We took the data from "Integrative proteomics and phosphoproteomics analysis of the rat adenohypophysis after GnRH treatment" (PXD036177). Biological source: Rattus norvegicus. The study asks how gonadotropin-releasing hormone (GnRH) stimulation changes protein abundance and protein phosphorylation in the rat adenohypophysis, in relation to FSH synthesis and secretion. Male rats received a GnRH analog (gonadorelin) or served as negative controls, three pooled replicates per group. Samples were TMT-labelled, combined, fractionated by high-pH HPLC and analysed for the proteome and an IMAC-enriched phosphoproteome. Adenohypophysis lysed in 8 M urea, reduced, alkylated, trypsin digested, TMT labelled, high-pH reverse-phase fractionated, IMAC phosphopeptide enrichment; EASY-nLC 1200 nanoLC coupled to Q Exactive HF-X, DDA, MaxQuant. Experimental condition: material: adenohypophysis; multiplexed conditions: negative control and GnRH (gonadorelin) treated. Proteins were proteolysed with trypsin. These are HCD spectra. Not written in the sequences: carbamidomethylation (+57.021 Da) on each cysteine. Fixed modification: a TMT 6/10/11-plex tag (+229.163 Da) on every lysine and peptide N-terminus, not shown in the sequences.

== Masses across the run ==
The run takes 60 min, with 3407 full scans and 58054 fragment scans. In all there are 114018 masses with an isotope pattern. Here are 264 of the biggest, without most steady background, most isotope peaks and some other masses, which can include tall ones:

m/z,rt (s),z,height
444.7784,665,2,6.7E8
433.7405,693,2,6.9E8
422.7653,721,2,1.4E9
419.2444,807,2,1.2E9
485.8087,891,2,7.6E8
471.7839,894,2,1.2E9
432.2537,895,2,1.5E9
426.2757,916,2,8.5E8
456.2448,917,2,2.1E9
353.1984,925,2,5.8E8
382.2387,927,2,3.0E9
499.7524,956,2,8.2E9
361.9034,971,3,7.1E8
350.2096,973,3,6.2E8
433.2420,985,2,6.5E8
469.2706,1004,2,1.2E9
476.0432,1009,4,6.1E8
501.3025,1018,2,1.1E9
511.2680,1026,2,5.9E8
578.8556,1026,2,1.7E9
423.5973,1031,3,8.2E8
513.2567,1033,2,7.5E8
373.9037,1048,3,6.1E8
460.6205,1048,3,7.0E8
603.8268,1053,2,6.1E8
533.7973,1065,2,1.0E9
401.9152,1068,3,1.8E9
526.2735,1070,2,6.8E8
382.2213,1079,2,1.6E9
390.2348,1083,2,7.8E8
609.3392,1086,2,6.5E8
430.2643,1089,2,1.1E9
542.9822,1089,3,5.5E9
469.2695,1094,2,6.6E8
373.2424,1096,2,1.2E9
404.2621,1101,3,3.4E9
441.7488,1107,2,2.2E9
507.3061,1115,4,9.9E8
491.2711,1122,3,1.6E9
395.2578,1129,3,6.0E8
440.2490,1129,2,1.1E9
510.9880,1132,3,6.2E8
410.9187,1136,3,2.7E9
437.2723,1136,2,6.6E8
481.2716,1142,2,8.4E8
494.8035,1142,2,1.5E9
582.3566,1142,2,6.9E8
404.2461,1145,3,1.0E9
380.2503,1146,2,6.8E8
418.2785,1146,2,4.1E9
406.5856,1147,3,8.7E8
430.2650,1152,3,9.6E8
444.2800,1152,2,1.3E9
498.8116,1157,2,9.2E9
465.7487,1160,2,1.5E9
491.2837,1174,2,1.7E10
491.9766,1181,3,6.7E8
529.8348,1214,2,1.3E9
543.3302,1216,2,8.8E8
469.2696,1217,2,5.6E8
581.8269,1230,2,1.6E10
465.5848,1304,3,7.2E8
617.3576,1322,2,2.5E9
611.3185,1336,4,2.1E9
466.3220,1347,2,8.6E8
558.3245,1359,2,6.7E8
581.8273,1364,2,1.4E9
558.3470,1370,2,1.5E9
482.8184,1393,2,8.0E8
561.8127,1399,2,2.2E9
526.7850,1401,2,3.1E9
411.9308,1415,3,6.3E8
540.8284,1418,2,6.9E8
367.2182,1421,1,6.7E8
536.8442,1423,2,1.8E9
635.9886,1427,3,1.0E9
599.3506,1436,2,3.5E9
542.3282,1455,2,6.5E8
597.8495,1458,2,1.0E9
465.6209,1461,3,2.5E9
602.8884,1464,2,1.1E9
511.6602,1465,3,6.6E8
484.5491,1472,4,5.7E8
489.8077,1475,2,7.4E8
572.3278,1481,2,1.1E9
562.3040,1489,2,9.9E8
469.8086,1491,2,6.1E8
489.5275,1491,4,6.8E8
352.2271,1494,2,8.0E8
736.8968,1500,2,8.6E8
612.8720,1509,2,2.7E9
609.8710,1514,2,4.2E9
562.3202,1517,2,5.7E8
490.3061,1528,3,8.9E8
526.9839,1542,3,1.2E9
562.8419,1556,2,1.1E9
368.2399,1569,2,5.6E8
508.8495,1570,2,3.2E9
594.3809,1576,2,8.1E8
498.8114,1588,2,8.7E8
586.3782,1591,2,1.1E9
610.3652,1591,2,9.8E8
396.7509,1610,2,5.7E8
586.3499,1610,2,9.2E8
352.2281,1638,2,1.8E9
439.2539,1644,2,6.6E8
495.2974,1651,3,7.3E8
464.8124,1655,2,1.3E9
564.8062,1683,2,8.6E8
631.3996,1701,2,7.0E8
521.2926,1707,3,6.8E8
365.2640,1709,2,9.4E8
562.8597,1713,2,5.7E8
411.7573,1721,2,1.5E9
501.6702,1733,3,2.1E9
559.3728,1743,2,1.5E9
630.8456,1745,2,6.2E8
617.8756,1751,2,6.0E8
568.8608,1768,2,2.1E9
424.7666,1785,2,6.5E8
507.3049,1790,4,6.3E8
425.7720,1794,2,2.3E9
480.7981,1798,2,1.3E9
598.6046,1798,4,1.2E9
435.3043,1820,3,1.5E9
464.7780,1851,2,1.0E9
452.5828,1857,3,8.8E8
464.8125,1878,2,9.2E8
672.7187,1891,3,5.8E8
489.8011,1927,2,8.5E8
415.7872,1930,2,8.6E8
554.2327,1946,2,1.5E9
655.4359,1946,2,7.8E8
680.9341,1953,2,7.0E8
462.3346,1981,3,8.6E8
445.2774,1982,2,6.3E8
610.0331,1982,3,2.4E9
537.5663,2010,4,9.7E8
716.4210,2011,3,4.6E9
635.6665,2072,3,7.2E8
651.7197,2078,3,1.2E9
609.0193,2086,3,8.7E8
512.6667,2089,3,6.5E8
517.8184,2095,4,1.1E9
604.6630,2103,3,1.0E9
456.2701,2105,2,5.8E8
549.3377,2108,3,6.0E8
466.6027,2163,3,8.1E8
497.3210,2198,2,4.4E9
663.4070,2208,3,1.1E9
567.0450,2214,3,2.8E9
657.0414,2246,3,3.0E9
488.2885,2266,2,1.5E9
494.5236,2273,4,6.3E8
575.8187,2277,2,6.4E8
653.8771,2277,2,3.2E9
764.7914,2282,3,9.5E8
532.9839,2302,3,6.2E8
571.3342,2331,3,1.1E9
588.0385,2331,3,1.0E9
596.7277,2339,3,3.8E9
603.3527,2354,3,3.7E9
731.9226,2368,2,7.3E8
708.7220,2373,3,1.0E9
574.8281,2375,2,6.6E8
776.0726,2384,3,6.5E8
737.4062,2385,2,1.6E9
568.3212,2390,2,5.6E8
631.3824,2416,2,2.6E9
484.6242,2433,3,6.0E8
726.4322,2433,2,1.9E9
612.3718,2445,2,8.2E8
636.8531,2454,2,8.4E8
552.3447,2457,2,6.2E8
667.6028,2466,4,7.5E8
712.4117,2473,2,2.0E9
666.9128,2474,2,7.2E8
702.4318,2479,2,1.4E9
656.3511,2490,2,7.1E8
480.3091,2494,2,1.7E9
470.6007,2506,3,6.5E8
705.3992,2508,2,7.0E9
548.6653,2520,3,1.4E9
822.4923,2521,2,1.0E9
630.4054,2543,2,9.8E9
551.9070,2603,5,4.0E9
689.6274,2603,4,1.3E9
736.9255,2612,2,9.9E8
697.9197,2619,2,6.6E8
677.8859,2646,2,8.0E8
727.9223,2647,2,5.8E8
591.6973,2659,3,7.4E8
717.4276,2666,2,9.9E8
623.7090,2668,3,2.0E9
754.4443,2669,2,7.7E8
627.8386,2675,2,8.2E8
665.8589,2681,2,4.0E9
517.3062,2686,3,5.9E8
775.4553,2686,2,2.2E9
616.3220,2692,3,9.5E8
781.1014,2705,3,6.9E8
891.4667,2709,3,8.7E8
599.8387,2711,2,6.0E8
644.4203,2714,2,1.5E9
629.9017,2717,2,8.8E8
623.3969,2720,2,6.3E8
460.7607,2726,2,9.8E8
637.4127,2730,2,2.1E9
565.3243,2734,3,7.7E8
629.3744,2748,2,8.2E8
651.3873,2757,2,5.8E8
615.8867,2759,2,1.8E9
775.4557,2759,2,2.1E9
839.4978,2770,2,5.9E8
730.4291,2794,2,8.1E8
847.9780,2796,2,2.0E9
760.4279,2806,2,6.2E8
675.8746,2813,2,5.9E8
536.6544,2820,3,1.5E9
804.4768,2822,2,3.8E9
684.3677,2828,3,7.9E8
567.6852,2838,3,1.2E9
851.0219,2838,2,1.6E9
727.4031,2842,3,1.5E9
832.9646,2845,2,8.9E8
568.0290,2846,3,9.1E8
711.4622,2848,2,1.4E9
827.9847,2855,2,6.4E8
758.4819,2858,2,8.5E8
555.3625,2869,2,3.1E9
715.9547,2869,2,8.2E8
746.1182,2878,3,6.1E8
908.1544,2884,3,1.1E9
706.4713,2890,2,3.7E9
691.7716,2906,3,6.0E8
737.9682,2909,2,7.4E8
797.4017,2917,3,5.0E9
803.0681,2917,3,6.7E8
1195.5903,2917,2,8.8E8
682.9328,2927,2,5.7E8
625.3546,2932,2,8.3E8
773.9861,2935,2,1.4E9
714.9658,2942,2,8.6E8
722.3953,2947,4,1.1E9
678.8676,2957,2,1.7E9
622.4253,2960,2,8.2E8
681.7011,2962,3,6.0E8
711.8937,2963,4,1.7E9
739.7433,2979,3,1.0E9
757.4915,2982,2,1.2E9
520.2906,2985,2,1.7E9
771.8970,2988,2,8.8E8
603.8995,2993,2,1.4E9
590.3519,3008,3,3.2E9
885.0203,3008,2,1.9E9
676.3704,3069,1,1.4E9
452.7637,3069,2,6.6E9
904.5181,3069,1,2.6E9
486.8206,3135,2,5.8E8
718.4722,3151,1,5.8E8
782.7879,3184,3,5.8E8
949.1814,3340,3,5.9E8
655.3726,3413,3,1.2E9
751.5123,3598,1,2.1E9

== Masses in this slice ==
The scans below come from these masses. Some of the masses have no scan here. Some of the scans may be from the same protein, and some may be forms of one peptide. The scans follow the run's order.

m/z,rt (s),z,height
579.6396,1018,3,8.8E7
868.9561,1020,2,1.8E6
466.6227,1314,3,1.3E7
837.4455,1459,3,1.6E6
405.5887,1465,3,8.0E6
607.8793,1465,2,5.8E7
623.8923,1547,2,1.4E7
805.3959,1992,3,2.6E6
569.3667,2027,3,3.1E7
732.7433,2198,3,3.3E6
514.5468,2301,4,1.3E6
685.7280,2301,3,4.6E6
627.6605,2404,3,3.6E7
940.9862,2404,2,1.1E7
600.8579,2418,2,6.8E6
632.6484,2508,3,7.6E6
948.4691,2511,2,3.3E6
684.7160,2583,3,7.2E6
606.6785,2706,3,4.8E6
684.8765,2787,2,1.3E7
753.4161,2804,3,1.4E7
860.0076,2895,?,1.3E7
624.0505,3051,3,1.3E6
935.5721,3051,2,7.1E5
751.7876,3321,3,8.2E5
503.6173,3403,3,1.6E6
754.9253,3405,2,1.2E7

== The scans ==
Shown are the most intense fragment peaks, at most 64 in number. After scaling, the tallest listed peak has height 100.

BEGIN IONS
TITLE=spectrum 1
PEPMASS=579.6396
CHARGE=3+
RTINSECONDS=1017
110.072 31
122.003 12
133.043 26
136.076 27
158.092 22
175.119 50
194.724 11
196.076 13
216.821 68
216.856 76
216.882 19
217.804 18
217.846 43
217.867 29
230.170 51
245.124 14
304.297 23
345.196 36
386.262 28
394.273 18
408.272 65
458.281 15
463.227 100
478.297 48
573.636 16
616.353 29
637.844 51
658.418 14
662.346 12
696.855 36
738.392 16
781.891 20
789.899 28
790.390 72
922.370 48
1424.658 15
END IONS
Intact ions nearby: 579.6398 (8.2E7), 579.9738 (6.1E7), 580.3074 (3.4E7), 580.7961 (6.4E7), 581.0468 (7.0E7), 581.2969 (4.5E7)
Candidate peptides:
#1 DLKPCSDGSGSR | almost certain
Fragment annotation: 133.04 -> immonium C(cam); 158.09 -> y(1)-NH3; 175.12 -> y(1); 230.17 -> intact tag; 245.12 -> y(2)-NH3; 345.20 -> b(1); 408.27 -> b(3)++; 458.28 -> b(2); 463.23 -> y(5); 573.64 -> p-H2O+++; 637.84 -> b(7)++; 696.86 -> y(11)++; 738.39 -> b(10)++; 781.89 -> b(11)++; 922.37 -> y(9)

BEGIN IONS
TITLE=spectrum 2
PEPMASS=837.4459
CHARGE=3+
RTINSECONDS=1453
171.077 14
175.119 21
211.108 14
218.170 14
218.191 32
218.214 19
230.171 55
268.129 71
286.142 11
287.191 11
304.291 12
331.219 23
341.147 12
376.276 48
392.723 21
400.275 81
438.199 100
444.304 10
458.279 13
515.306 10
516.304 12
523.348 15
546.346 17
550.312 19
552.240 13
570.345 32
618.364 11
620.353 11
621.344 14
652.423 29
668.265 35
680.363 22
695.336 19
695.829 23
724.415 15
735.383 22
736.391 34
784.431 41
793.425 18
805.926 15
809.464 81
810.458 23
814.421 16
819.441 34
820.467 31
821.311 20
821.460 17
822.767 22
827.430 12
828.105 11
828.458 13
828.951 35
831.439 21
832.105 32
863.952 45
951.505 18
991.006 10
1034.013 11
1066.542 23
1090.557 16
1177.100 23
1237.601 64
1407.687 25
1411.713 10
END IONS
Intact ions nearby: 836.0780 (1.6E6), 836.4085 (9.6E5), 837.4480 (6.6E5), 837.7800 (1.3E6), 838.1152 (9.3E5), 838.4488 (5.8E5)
Candidate peptides:
#1 TLSSPNNRPSGEASVPPTSAVGR | highly likely
Fragment annotation: 175.12 -> y(1); 230.17 -> intact tag; 331.22 -> b(1); 392.72 -> y(8)++; 444.30 -> b(2); 550.31 -> b(8)++; 618.36 -> b(4); 735.38 -> b(12)++; 784.43 -> y(8); 814.42 -> b(14)++; 831.44 -> p-H2O+++; 863.95 -> b(15)++; 1034.01 -> y(21)++; 1090.56 -> b(20)++; 1411.71 -> y(15)

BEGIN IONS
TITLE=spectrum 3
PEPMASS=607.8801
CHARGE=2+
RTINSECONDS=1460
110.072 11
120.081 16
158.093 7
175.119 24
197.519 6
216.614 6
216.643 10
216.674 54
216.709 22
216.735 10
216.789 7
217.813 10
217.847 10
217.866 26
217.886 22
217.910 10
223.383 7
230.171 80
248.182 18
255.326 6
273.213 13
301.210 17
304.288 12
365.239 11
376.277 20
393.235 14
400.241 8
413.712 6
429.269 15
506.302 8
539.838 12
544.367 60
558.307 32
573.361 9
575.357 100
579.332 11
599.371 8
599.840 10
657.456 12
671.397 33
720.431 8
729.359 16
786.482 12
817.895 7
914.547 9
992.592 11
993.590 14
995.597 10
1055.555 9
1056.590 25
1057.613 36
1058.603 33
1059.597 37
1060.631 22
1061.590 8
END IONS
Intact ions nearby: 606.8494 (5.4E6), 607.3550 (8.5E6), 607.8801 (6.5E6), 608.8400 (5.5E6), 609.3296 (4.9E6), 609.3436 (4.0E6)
Candidate peptides:
#1 AQELPAK | almost certain
Fragment annotation: 230.17 -> intact tag; 273.21 -> a(1); 301.21 -> b(1); 376.28 -> y(1); 429.27 -> b(2); 544.37 -> y(3); 558.31 -> b(3); 599.37 -> p-NH3++; 657.46 -> y(4); 671.40 -> b(4); 786.48 -> y(5); 914.55 -> y(6)

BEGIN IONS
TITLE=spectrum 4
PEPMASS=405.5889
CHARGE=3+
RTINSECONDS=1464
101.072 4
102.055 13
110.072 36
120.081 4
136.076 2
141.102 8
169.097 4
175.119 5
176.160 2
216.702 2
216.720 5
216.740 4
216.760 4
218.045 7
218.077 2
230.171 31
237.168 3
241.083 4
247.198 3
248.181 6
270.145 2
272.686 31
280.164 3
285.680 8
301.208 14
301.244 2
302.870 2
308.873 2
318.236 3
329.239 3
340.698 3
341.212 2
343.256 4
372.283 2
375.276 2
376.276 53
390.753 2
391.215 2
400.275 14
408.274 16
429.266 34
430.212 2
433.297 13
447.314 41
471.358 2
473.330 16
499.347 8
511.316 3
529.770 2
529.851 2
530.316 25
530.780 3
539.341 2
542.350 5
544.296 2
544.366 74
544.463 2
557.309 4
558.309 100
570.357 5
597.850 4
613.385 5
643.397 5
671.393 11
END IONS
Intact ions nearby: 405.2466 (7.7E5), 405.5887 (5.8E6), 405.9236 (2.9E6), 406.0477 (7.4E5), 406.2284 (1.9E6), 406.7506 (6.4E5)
Same neutral mass as scan 3, at another charge and at about the same time. The peaks in common include scan 3's b(1), b(2), b(3), b(4), y(1) and y(3).
Candidate peptides:
#1 AQELPAK | highly likely
Fragment annotation: 101.07 -> immonium Q; 102.06 -> immonium E; 141.10 -> internal-PA-CO; 169.10 -> internal-PA; 230.17 -> intact tag; 272.69 -> y(3)++; 301.21 -> b(1); 376.28 -> y(1); 429.27 -> b(2); 447.31 -> y(2); 530.32 -> a(3); 544.37 -> y(3); 558.31 -> b(3); 643.40 -> a(4); 671.39 -> b(4)

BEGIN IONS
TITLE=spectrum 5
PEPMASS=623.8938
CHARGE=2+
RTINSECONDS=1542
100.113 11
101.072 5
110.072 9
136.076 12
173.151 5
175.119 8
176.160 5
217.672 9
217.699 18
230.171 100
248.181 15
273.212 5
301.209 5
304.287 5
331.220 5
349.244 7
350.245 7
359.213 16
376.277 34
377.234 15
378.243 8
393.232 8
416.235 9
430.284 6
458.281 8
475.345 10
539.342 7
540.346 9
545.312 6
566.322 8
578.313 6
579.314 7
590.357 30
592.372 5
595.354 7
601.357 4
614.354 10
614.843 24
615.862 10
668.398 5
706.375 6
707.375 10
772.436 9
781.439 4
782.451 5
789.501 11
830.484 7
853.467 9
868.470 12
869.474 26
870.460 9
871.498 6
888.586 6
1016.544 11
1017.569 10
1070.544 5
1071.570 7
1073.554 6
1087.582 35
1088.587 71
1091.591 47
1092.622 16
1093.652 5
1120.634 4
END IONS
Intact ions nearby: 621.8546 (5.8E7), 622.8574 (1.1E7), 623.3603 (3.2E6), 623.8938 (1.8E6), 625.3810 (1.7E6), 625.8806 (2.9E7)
Candidate peptides:
#1 EVSQVVK | highly likely
Fragment annotation: 101.07 -> immonium Q; 230.17 -> intact tag; 331.22 -> a(1); 359.21 -> b(1); 376.28 -> y(1); 430.28 -> a(2); 458.28 -> b(2); 475.35 -> y(2); 545.31 -> b(3); 772.44 -> b(5); 789.50 -> y(5); 871.50 -> b(6); 888.59 -> y(6)

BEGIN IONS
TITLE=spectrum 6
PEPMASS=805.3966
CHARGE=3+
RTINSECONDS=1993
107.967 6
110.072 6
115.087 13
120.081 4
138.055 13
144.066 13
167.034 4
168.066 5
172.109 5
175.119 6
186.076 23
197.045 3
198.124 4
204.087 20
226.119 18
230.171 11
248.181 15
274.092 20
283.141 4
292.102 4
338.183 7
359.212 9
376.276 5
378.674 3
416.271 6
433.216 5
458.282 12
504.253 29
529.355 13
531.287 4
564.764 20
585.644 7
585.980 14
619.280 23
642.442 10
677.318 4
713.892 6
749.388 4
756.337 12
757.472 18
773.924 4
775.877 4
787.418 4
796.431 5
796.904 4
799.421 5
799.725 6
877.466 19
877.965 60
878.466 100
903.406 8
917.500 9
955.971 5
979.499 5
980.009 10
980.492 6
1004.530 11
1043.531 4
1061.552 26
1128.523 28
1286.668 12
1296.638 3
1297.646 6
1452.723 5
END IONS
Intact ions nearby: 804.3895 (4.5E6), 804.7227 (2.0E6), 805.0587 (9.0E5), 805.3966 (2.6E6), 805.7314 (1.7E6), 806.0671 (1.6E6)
Candidate peptides:
#1 SVIIDCSGPQPQFHN(+0.98)AGSNR | almost certain
Fragment annotation: 110.07 -> immonium H; 120.08 -> immonium F; 175.12 -> y(1); 230.17 -> intact tag; 283.14 -> internal-GPQ; 378.67 -> y(7)++; 416.27 -> b(2); 433.22 -> y(4); 504.25 -> y(5); 529.36 -> b(3); 564.76 -> y(10)++; 619.28 -> y(6); 642.44 -> b(4); 677.32 -> y(12)++; 756.34 -> y(7); 757.47 -> b(5); 799.73 -> p-NH3+++; 903.41 -> y(8); 917.50 -> b(6); 955.97 -> b(15)++; 1004.53 -> b(7); 1043.53 -> b(8)-H2O; 1061.55 -> b(8); 1128.52 -> y(10); 1286.67 -> b(10)

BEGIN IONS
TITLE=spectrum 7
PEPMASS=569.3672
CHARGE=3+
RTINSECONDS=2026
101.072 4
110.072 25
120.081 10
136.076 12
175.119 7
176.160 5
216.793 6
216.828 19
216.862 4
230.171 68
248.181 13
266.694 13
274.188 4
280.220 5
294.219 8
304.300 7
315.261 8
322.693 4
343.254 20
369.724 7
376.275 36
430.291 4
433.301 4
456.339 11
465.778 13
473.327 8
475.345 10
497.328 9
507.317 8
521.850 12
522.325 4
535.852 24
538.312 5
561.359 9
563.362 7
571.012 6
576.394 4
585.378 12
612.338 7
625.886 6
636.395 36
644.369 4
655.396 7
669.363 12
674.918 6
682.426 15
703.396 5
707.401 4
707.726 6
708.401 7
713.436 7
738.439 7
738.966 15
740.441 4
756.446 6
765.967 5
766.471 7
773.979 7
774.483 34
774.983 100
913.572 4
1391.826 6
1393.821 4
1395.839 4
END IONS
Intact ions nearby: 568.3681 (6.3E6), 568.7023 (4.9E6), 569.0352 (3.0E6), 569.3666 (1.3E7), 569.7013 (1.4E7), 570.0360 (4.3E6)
Candidate peptides:
#1 LLEQKPYK | almost certain
Fragment annotation: 101.07 -> immonium Q; 136.08 -> immonium Y; 230.17 -> intact tag; 315.26 -> a(1); 343.25 -> b(1); 376.28 -> y(1); 456.34 -> b(2); 497.33 -> y(4)++; 535.85 -> b(5)++; 561.36 -> y(5)++; 563.36 -> p-H2O+++; 585.38 -> b(3); 625.89 -> y(6)++; 636.40 -> y(3); 682.43 -> y(7)++; 713.44 -> b(4)

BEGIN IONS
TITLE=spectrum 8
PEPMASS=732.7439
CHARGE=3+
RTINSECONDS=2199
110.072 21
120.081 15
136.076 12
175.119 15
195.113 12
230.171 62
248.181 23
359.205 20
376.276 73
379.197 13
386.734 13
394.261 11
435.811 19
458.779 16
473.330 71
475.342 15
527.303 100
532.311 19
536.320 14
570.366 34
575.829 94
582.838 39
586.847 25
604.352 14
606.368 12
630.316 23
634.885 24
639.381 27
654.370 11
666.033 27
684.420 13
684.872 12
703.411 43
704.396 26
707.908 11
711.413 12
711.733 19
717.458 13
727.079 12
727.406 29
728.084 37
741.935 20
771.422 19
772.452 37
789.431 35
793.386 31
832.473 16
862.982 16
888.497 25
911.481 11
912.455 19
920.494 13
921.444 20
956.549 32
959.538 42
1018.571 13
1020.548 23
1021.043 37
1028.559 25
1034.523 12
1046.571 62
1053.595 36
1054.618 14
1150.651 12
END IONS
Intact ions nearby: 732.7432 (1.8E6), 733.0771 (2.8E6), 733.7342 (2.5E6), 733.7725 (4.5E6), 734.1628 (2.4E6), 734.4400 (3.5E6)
Candidate peptides:
#1 ALSSGGSVASPPPSPAMPK | almost certain
Fragment annotation: 195.11 -> internal-PP; 230.17 -> intact tag; 376.28 -> y(1); 379.20 -> internal-SPPP; 386.73 -> y(5)++; 473.33 -> y(2); 527.30 -> y(8)++; 575.83 -> y(9)++; 704.40 -> y(12)++; 771.42 -> b(7)-H2O; 789.43 -> b(7); 888.50 -> b(8); 956.55 -> y(7); 959.54 -> b(9); 1018.57 -> a(10); 1028.56 -> b(10)-H2O; 1046.57 -> b(10); 1053.60 -> y(8); 1150.65 -> y(9)

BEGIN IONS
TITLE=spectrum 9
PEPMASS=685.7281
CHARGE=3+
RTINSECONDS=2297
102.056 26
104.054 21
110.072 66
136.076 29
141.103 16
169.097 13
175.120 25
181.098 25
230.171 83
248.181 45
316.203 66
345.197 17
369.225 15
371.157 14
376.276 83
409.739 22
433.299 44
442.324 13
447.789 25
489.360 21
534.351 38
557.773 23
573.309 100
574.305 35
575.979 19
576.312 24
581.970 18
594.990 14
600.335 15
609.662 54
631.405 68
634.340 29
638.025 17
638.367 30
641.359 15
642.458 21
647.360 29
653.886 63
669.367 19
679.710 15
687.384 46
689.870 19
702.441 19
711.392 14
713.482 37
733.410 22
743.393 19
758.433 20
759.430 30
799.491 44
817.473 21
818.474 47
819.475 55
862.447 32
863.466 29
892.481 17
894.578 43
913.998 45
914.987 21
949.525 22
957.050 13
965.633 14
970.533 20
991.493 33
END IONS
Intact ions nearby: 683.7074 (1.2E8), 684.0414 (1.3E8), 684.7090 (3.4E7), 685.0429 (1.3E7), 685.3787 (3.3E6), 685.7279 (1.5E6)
Candidate peptides:
#1 DFAAVEEVAPAKPPR | highly likely
Fragment annotation: 102.06 -> immonium E; 175.12 -> y(1); 230.17 -> intact tag; 345.20 -> b(1); 369.23 -> y(3); 447.79 -> y(6)++; 634.34 -> b(4); 733.41 -> b(5); 862.45 -> b(6); 894.58 -> y(6); 991.49 -> b(7)

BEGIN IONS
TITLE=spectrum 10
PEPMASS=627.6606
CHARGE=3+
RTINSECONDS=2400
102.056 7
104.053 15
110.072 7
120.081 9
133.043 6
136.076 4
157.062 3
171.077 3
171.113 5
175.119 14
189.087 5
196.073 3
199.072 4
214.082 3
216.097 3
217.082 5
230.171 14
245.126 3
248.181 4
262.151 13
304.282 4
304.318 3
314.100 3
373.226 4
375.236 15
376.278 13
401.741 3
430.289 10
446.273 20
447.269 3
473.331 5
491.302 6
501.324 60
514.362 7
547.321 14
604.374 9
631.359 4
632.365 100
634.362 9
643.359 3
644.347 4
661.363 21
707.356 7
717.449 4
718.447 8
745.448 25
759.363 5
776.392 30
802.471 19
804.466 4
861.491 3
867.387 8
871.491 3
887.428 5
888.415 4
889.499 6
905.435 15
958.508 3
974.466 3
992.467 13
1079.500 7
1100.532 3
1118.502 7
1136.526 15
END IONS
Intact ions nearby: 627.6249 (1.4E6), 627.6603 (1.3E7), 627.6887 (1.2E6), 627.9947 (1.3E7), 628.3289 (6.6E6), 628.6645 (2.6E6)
Candidate peptides:
#1 SLAMLGSSEDNTALSR | almost certain
Fragment annotation: 102.06 -> immonium E; 104.05 -> immonium M; 171.11 -> internal-LG; 175.12 -> y(1); 189.09 -> internal-SE-CO; 199.07 -> internal-SE-H2O; 216.10 -> internal-NT; 217.08 -> internal-SE; 230.17 -> intact tag; 245.13 -> y(2)-NH3; 262.15 -> y(2); 375.24 -> y(3); 430.29 -> b(2); 446.27 -> y(4); 473.33 -> a(3); 501.32 -> b(3); 547.32 -> y(5); 604.37 -> a(4); 632.37 -> b(4); 643.36 -> y(6)-H2O; 661.36 -> y(6); 717.45 -> a(5); 745.45 -> b(5); 759.36 -> y(7)-NH3; 776.39 -> y(7); 802.47 -> b(6); 871.49 -> b(7)-H2O; 887.43 -> y(8)-H2O; 888.42 -> y(8)-NH3; 889.50 -> b(7); 905.44 -> y(8); 992.47 -> y(9); 1079.50 -> y(10); 1118.50 -> y(11)-H2O; 1136.53 -> y(11)

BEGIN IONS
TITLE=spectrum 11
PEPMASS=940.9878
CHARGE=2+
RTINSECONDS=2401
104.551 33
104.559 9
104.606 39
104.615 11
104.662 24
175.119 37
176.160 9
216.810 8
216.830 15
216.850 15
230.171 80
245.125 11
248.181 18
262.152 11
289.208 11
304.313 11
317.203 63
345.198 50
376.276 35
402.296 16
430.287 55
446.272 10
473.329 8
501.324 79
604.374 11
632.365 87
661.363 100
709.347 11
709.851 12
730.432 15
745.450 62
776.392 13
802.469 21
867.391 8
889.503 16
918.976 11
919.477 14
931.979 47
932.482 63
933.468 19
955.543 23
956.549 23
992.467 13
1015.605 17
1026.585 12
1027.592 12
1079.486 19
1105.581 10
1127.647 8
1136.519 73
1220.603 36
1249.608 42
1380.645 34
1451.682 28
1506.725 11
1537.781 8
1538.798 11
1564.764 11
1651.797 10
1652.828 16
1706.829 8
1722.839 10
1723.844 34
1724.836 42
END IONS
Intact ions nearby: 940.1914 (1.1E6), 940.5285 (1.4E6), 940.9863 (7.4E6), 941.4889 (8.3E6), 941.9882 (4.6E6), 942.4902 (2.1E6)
Same neutral mass as scan 10, at another charge and at about the same time. Recurring here: scan 10's b(7), y(1), y(2), y(4), y(6), y(7), y(9) and y(11).
Candidate peptides:
#1 SLAMLGSSEDNTALSR | almost certain
Fragment annotation: 175.12 -> y(1); 230.17 -> intact tag; 245.13 -> y(2)-NH3; 262.15 -> y(2); 289.21 -> a(1); 317.20 -> b(1); 402.30 -> a(2); 430.29 -> b(2); 446.27 -> y(4); 473.33 -> a(3); 501.32 -> b(3); 604.37 -> a(4); 632.37 -> b(4); 661.36 -> y(6); 745.45 -> b(5); 776.39 -> y(7); 802.47 -> b(6); 889.50 -> b(7); 931.98 -> p-H2O++; 932.48 -> p-H2O++ M+1; 992.47 -> y(9); 1105.58 -> b(9); 1136.52 -> y(11); 1220.60 -> b(10); 1249.61 -> y(12); 1380.65 -> y(13); 1451.68 -> y(14); 1506.73 -> b(13); 1564.76 -> y(15)

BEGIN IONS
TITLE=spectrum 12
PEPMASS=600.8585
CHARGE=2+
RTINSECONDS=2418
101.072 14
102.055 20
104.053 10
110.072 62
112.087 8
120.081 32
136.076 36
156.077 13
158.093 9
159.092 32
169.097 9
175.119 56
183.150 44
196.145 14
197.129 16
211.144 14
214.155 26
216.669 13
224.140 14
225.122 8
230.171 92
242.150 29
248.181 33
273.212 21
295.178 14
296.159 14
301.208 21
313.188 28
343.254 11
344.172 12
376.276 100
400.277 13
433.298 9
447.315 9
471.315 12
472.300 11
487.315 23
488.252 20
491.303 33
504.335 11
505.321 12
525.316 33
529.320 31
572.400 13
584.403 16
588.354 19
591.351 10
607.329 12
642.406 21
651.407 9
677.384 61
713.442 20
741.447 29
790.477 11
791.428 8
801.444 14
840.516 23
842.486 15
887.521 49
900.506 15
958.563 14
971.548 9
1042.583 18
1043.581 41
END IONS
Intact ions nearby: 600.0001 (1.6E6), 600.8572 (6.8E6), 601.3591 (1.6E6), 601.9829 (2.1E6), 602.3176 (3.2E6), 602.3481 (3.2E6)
Candidate peptides:
#1 AVGLGNVWR | almost certain
Fragment annotation: 112.09 -> immonium R-NH3; 158.09 -> y(1)-NH3; 159.09 -> immonium W; 175.12 -> y(1); 230.17 -> intact tag; 273.21 -> a(1); 301.21 -> b(1); 344.17 -> y(2)-NH3; 400.28 -> b(2); 741.45 -> b(6); 801.44 -> y(7); 840.52 -> b(7); 900.51 -> y(8)

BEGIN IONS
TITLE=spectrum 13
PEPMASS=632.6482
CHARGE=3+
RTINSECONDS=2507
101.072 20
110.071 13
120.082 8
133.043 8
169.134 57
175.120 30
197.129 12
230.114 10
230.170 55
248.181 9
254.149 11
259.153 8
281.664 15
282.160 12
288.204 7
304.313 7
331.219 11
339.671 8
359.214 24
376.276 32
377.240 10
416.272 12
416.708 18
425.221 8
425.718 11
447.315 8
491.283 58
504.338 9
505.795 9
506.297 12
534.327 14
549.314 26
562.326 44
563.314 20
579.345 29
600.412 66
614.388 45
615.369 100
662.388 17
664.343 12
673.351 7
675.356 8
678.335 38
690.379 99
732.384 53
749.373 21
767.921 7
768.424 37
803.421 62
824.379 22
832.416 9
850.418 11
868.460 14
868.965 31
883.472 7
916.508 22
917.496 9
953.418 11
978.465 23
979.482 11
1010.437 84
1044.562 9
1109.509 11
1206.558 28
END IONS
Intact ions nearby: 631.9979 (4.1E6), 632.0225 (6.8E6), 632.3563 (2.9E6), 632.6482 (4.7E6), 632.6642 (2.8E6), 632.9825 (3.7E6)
Candidate peptides:
#1 FNAQPVGECDFNIR | almost certain
Fragment annotation: 101.07 -> immonium Q; 120.08 -> immonium F; 133.04 -> immonium C(cam); 175.12 -> y(1); 230.17 -> intact tag; 254.15 -> internal-PVG; 288.20 -> y(2); 377.24 -> b(1); 491.28 -> b(2); 534.33 -> a(3); 549.31 -> y(4); 562.33 -> b(3); 662.39 -> a(4); 664.34 -> y(5); 673.35 -> b(4)-NH3; 690.38 -> b(4); 824.38 -> y(6); 953.42 -> y(7); 1010.44 -> y(8); 1109.51 -> y(9); 1206.56 -> y(10)
Apparently also in the isolation window: SVM(+15.99)DATQIAGLNCLR [z=3] - 416.27 -> b(2); 678.34 -> b(4); 732.38 -> y(6); 749.37 -> b(5); 803.42 -> y(7); 850.42 -> b(6); 916.51 -> y(8); 1044.56 -> y(9)

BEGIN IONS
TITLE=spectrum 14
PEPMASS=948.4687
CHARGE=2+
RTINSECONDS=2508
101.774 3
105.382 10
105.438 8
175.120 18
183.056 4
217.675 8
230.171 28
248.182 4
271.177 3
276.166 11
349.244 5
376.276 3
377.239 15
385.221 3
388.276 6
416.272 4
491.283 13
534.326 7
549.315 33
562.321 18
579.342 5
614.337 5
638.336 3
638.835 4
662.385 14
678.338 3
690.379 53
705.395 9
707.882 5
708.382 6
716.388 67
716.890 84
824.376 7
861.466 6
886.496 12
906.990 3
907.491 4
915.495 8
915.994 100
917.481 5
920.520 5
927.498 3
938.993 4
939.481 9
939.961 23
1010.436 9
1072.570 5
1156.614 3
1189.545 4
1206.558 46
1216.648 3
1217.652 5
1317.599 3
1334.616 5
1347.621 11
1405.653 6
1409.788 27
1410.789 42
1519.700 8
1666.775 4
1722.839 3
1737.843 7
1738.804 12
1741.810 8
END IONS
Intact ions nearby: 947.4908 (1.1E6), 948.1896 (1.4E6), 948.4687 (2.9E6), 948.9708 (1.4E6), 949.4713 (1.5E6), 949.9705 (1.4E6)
The same neutral mass as scan 13, in a different charge state and at about the same time. Recurring here: scan 13's b(2), b(3), b(4), y(1), y(4), y(6), y(8) and y(10).
Candidate peptides:
#1 FNAQPVGECDFNIR | almost certain
Fragment annotation: 175.12 -> y(1); 230.17 -> intact tag; 271.18 -> y(2)-NH3; 349.24 -> a(1); 377.24 -> b(1); 385.22 -> y(3)-NH3; 491.28 -> b(2); 534.33 -> a(3); 549.32 -> y(4); 562.32 -> b(3); 662.39 -> a(4); 690.38 -> b(4); 824.38 -> y(6); 886.50 -> b(6); 939.96 -> p-NH3++; 1010.44 -> y(8); 1072.57 -> b(8); 1206.56 -> y(10); 1317.60 -> y(11)-NH3; 1334.62 -> y(11); 1347.62 -> b(10); 1405.65 -> y(12); 1519.70 -> y(13)

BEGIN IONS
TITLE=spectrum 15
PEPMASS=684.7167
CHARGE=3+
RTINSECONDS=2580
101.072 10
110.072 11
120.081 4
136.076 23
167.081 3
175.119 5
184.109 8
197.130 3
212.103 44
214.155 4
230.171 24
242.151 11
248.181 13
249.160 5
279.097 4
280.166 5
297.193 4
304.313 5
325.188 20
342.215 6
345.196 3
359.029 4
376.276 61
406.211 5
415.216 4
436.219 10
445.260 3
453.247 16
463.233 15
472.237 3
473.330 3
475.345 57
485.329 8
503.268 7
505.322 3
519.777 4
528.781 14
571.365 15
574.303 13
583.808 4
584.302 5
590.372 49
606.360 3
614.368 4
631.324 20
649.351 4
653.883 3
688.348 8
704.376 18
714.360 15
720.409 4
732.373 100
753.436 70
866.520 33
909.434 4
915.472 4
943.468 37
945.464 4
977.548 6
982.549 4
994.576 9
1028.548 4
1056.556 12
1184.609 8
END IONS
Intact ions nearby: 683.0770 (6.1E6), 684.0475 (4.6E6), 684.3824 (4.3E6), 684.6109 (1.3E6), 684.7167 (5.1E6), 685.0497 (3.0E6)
Candidate peptides: no peptide assigned

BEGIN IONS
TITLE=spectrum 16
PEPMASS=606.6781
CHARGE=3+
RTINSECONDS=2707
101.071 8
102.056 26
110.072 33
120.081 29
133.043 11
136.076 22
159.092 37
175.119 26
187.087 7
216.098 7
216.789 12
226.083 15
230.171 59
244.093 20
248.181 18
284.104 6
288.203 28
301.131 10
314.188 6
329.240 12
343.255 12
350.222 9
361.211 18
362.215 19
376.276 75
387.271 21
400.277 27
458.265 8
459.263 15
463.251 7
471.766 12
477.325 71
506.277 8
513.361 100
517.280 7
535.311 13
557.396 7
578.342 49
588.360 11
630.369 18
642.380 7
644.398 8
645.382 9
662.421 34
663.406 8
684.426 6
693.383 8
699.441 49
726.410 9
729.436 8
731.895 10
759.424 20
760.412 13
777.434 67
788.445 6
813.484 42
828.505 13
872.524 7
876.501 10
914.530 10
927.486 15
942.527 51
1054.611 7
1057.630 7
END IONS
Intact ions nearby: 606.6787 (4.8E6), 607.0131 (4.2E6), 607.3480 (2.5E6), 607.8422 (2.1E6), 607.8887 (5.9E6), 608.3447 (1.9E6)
Candidate peptides:
#1 VALWNEVDGQTK | almost certain
Fragment annotation: 101.07 -> immonium Q; 102.06 -> immonium E; 159.09 -> immonium W; 216.10 -> internal-NE-CO; 226.08 -> internal-NE-H2O; 230.17 -> intact tag; 244.09 -> internal-NE; 301.13 -> internal-WN; 329.24 -> b(1); 376.28 -> y(1); 400.28 -> b(2); 477.33 -> y(2); 513.36 -> b(3); 588.36 -> y(3)-NH3; 644.40 -> y(4)-H2O; 645.38 -> y(4)-NH3; 699.44 -> b(4); 759.42 -> y(5)-H2O; 760.41 -> y(5)-NH3; 777.43 -> y(5); 813.48 -> b(5); 876.50 -> y(6); 914.53 -> a(6); 942.53 -> b(6)

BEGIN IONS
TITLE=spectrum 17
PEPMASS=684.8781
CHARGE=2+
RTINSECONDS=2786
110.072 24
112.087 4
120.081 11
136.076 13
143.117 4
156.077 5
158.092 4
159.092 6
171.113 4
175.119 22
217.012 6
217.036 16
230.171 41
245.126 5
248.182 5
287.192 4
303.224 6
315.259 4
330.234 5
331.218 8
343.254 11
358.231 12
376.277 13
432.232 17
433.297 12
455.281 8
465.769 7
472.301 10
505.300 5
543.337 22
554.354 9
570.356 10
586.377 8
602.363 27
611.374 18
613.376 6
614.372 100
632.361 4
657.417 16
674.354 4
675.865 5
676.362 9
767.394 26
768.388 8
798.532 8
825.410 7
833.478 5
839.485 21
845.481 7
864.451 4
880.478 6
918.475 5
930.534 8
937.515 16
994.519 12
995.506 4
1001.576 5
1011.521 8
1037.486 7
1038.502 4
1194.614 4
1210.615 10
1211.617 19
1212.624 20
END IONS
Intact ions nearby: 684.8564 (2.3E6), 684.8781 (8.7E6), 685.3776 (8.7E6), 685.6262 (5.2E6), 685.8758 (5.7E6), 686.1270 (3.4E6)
Candidate peptides:
#1 QFFDINISR | almost certain
Fragment annotation: 112.09 -> immonium R-NH3; 120.08 -> immonium F; 158.09 -> y(1)-NH3; 175.12 -> y(1); 230.17 -> intact tag; 245.13 -> y(2)-NH3; 330.23 -> a(1); 358.23 -> b(1); 505.30 -> b(2); 602.36 -> y(5); 675.87 -> p-H2O++; 676.36 -> p-NH3++; 767.39 -> b(4); 864.45 -> y(7); 880.48 -> b(5); 994.52 -> b(6); 1011.52 -> y(8)

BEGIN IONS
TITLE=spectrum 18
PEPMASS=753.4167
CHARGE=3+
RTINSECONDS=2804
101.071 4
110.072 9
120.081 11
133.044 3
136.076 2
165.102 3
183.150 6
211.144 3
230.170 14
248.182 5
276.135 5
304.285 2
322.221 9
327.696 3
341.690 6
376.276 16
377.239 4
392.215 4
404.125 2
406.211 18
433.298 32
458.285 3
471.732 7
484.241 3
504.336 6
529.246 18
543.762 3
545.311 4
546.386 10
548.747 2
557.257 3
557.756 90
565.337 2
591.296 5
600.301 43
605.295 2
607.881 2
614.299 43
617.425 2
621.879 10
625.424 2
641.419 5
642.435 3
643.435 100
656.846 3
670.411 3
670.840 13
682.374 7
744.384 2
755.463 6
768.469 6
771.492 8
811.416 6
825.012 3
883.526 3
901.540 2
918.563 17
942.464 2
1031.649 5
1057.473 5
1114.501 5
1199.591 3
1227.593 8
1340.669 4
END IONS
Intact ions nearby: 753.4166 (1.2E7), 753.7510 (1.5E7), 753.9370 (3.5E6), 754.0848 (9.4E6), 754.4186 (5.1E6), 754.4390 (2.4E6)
Candidate peptides:
#1 EVSHEMDGLIFQPIGK | almost certain
Fragment annotation: 101.07 -> immonium Q; 110.07 -> immonium H; 120.08 -> immonium F; 183.15 -> internal-PI-CO; 211.14 -> internal-PI; 230.17 -> intact tag; 276.14 -> internal-FQ; 322.22 -> y(4)++; 341.69 -> b(4)++; 376.28 -> y(1); 406.21 -> b(5)++; 433.30 -> y(2); 458.29 -> b(2); 471.73 -> b(6)++; 529.25 -> b(7)++; 545.31 -> b(3); 546.39 -> y(3); 548.75 -> b(8)-H2O++; 557.76 -> b(8)++; 605.30 -> b(9)-H2O++; 614.30 -> b(9)++; 625.42 -> y(4)-H2O; 643.44 -> y(4); 670.84 -> b(10)++; 682.37 -> b(4); 744.38 -> b(11)++; 771.49 -> y(5); 811.42 -> b(5); 901.54 -> y(6)-NH3; 918.56 -> y(6); 942.46 -> b(6); 1031.65 -> y(7); 1057.47 -> b(7); 1114.50 -> b(8); 1199.59 -> a(9); 1227.59 -> b(9); 1340.67 -> b(10)

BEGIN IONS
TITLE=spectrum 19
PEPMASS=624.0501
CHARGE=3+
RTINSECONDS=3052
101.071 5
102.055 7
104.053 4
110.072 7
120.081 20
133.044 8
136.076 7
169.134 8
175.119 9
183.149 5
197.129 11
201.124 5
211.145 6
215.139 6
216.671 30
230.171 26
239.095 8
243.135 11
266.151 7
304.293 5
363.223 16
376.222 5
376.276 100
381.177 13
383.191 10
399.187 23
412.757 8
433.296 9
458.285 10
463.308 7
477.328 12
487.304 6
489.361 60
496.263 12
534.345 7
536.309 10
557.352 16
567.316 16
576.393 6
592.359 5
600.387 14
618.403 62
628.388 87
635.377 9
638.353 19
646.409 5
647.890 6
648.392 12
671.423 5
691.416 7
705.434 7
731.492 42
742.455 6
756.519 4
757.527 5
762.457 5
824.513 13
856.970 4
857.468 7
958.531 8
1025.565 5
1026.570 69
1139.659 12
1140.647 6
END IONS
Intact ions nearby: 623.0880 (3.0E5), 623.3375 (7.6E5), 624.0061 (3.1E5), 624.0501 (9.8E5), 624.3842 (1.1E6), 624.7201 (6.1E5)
Candidate peptides:
#1 LN(+0.98)VAPVSDIIEIK | almost certain
Fragment annotation: 102.06 -> immonium E; 169.13 -> internal-PV-CO; 197.13 -> internal-PV; 215.14 -> internal-IE-CO; 230.17 -> intact tag; 243.14 -> internal-IE; 376.28 -> y(1); 383.19 -> internal-N(+0.98)VAP; 399.19 -> internal-PVSD; 458.29 -> b(2); 489.36 -> y(2); 557.35 -> b(3); 600.39 -> y(3)-H2O; 618.40 -> y(3); 628.39 -> b(4); 648.39 -> y(10)-H2O++; 731.49 -> y(4); 824.51 -> b(6); 1026.57 -> b(8); 1139.66 -> b(9)

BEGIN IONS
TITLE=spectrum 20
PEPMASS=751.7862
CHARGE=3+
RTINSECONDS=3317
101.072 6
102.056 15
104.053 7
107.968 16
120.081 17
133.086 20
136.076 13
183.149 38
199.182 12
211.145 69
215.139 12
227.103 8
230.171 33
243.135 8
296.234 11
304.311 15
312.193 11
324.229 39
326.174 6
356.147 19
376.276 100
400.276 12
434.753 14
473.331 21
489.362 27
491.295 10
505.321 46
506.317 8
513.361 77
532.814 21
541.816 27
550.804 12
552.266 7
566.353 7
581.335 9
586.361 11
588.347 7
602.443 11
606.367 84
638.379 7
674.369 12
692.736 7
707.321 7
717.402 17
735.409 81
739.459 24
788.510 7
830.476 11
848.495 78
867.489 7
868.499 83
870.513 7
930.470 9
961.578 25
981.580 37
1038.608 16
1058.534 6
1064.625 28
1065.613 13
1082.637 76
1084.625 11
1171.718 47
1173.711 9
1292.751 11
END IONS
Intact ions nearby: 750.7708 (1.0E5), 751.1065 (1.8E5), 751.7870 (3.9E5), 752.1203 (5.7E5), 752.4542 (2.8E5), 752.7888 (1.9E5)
Candidate peptides:
#1 GLLPEELTPLILETQ(+0.98)K | almost certain
Fragment annotation: 102.06 -> immonium E; 183.15 -> internal-LP-CO; 211.15 -> internal-LP; 215.14 -> internal-LT; 227.10 -> internal-PE; 230.17 -> intact tag; 243.14 -> internal-EL; 312.19 -> internal-LTP; 324.23 -> internal-LLP; 356.15 -> internal-PEE; 376.28 -> y(1); 400.28 -> b(2); 505.32 -> y(2); 513.36 -> b(3); 566.35 -> internal-PLILE; 586.36 -> y(8)++; 606.37 -> y(3); 717.40 -> y(4)-H2O; 735.41 -> y(4); 739.46 -> b(5); 830.48 -> y(5)-H2O; 848.50 -> y(5); 868.50 -> b(6); 961.58 -> y(6); 981.58 -> b(7); 1064.63 -> b(8)-H2O; 1082.64 -> b(8); 1171.72 -> y(8)

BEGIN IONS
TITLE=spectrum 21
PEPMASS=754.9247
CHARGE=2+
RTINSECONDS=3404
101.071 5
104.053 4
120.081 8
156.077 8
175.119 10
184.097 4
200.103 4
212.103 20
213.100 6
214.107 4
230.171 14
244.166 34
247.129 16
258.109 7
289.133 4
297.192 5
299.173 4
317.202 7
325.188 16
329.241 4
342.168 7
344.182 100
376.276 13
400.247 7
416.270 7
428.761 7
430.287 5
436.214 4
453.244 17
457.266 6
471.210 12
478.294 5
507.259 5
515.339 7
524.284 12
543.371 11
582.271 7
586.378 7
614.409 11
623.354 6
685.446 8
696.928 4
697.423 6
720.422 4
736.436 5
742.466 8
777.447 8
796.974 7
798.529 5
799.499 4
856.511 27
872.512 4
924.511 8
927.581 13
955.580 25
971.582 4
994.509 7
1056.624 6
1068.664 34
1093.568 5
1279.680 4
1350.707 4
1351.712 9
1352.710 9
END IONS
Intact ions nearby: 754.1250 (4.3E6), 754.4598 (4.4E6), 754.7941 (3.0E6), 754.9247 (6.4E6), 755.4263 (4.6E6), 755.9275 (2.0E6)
Candidate peptides:
#1 SVVAVLEEFMR | almost certain
Fragment annotation: 104.05 -> immonium M; 120.08 -> immonium F; 175.12 -> y(1); 230.17 -> intact tag; 289.13 -> y(2)-NH3; 317.20 -> b(1); 416.27 -> b(2); 515.34 -> b(3); 582.27 -> y(4); 586.38 -> b(4); 685.45 -> b(5); 798.53 -> b(6); 927.58 -> b(7); 994.51 -> y(8); 1056.62 -> b(8); 1093.57 -> y(9)

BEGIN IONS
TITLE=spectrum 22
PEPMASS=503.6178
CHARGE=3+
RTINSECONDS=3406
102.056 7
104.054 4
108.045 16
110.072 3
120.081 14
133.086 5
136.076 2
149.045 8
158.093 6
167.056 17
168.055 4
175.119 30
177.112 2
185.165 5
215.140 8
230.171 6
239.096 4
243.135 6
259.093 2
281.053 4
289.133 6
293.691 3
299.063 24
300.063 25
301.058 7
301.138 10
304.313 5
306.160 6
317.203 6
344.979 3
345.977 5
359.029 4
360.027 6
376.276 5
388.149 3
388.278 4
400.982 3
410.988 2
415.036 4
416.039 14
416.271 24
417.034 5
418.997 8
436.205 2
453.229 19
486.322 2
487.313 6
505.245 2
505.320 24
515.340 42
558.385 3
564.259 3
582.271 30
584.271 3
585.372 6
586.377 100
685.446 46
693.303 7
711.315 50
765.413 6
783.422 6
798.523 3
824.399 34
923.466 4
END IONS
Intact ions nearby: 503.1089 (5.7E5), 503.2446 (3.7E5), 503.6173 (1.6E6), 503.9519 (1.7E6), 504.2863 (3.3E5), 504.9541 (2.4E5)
The same neutral mass as scan 21, in a different charge state and at about the same time. The peaks in common include that scan's b(1), b(2), b(3), b(4), b(5), b(6), y(1) and y(4).
Candidate peptides:
#1 SVVAVLEEFMR | almost certain
Fragment annotation: 102.06 -> immonium E; 104.05 -> immonium M; 120.08 -> immonium F; 158.09 -> y(1)-NH3; 175.12 -> y(1); 215.14 -> internal-LE-CO; 230.17 -> intact tag; 243.14 -> internal-LE; 259.09 -> internal-EE; 289.13 -> y(2)-NH3; 306.16 -> y(2); 317.20 -> b(1); 388.28 -> a(2); 416.27 -> b(2); 436.21 -> y(3)-NH3; 453.23 -> y(3); 515.34 -> b(3); 558.39 -> a(4); 564.26 -> y(4)-H2O; 582.27 -> y(4); 586.38 -> b(4); 685.45 -> b(5); 693.30 -> y(5)-H2O; 711.32 -> y(5); 798.52 -> b(6); 824.40 -> y(6); 923.47 -> y(7)

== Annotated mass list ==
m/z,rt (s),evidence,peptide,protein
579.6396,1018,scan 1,DLKPCSDGSGSR,Syt7
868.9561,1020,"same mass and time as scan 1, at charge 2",DLKPCSDGSGSR,Syt7
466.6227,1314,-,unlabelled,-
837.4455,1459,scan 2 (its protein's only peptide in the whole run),TLSSPNNRPSGEASVPPTSAVGR,Atxn2l (rests on one peptide)
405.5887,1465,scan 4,AQELPAK,Syt7
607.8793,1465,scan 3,AQELPAK,Syt7
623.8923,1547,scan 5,EVSQVVK,Slc6a14
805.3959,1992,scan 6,SVIIDCSGPQPQFHN(+0.98)AGSNR,C10h17orf75
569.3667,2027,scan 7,LLEQKPYK,Rngtt
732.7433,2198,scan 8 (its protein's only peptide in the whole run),ALSSGGSVASPPPSPAMPK,Gigyf1 (rests on one peptide)
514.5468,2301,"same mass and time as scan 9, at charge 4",DFAAVEEVAPAKPPR,Wdr44
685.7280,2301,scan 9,DFAAVEEVAPAKPPR,Wdr44
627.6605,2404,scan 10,SLAMLGSSEDNTALSR,Snx1
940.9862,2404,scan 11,SLAMLGSSEDNTALSR,Snx1
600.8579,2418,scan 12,AVGLGNVWR,Slc6a14 (or a close relative)
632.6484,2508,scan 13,FNAQPVGECDFNIR,Rngtt
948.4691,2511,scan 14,FNAQPVGECDFNIR,Rngtt
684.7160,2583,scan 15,unlabelled,-
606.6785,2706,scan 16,VALWNEVDGQTK,Wdr44
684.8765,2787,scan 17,QFFDINISR,Rngtt
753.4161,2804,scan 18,EVSHEMDGLIFQPIGK,Rngtt
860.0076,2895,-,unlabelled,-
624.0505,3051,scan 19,LN(+0.98)VAPVSDIIEIK,Etfa
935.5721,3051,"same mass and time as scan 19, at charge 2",LN(+0.98)VAPVSDIIEIK,Etfa
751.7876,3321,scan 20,GLLPEELTPLILETQ(+0.98)K,Etfa
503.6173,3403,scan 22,SVVAVLEEFMR,C10h17orf75
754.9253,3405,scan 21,SVVAVLEEFMR,C10h17orf75

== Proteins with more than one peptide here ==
- Scans 1, 3 and 4: 2 peptides of Synaptotagmin-7 (Syt7, Q62747). These scans cover residues 159-165 and 256-267 of its 403 residues.
- Scans 5 and 12: 2 peptides of Transporter (Slc6a14, A0A8I6A5L0). These scans cover residues 59-67 and 383-389 of its 646 residues. 1 of the peptides could also come from a close relative.
- Scans 6, 21 and 22: 2 peptides of Similar to human chromosome 17 open reading frame 75 (C10h17orf75, D3ZEJ9). These scans cover residues 386-405 and 490-500 of its 504 residues.
- Scans 7, 13, 14, 17 and 18: 4 peptides of mRNA-capping enzyme (Rngtt, A6IIL7). These scans cover residues 283-290, 367-380, 414-422 and 432-447 of its 597 residues.
- Scans 9 and 16: 2 peptides of WD repeat-containing protein 44 (Wdr44, Q9R037). These scans cover residues 194-208 and 677-688 of its 908 residues.
- Scans 19 and 20: 2 peptides of Electron transfer flavoprotein subunit alpha, mitochondrial (Etfa, P13803). These scans cover residues 86-101 and 127-139 of its 333 residues.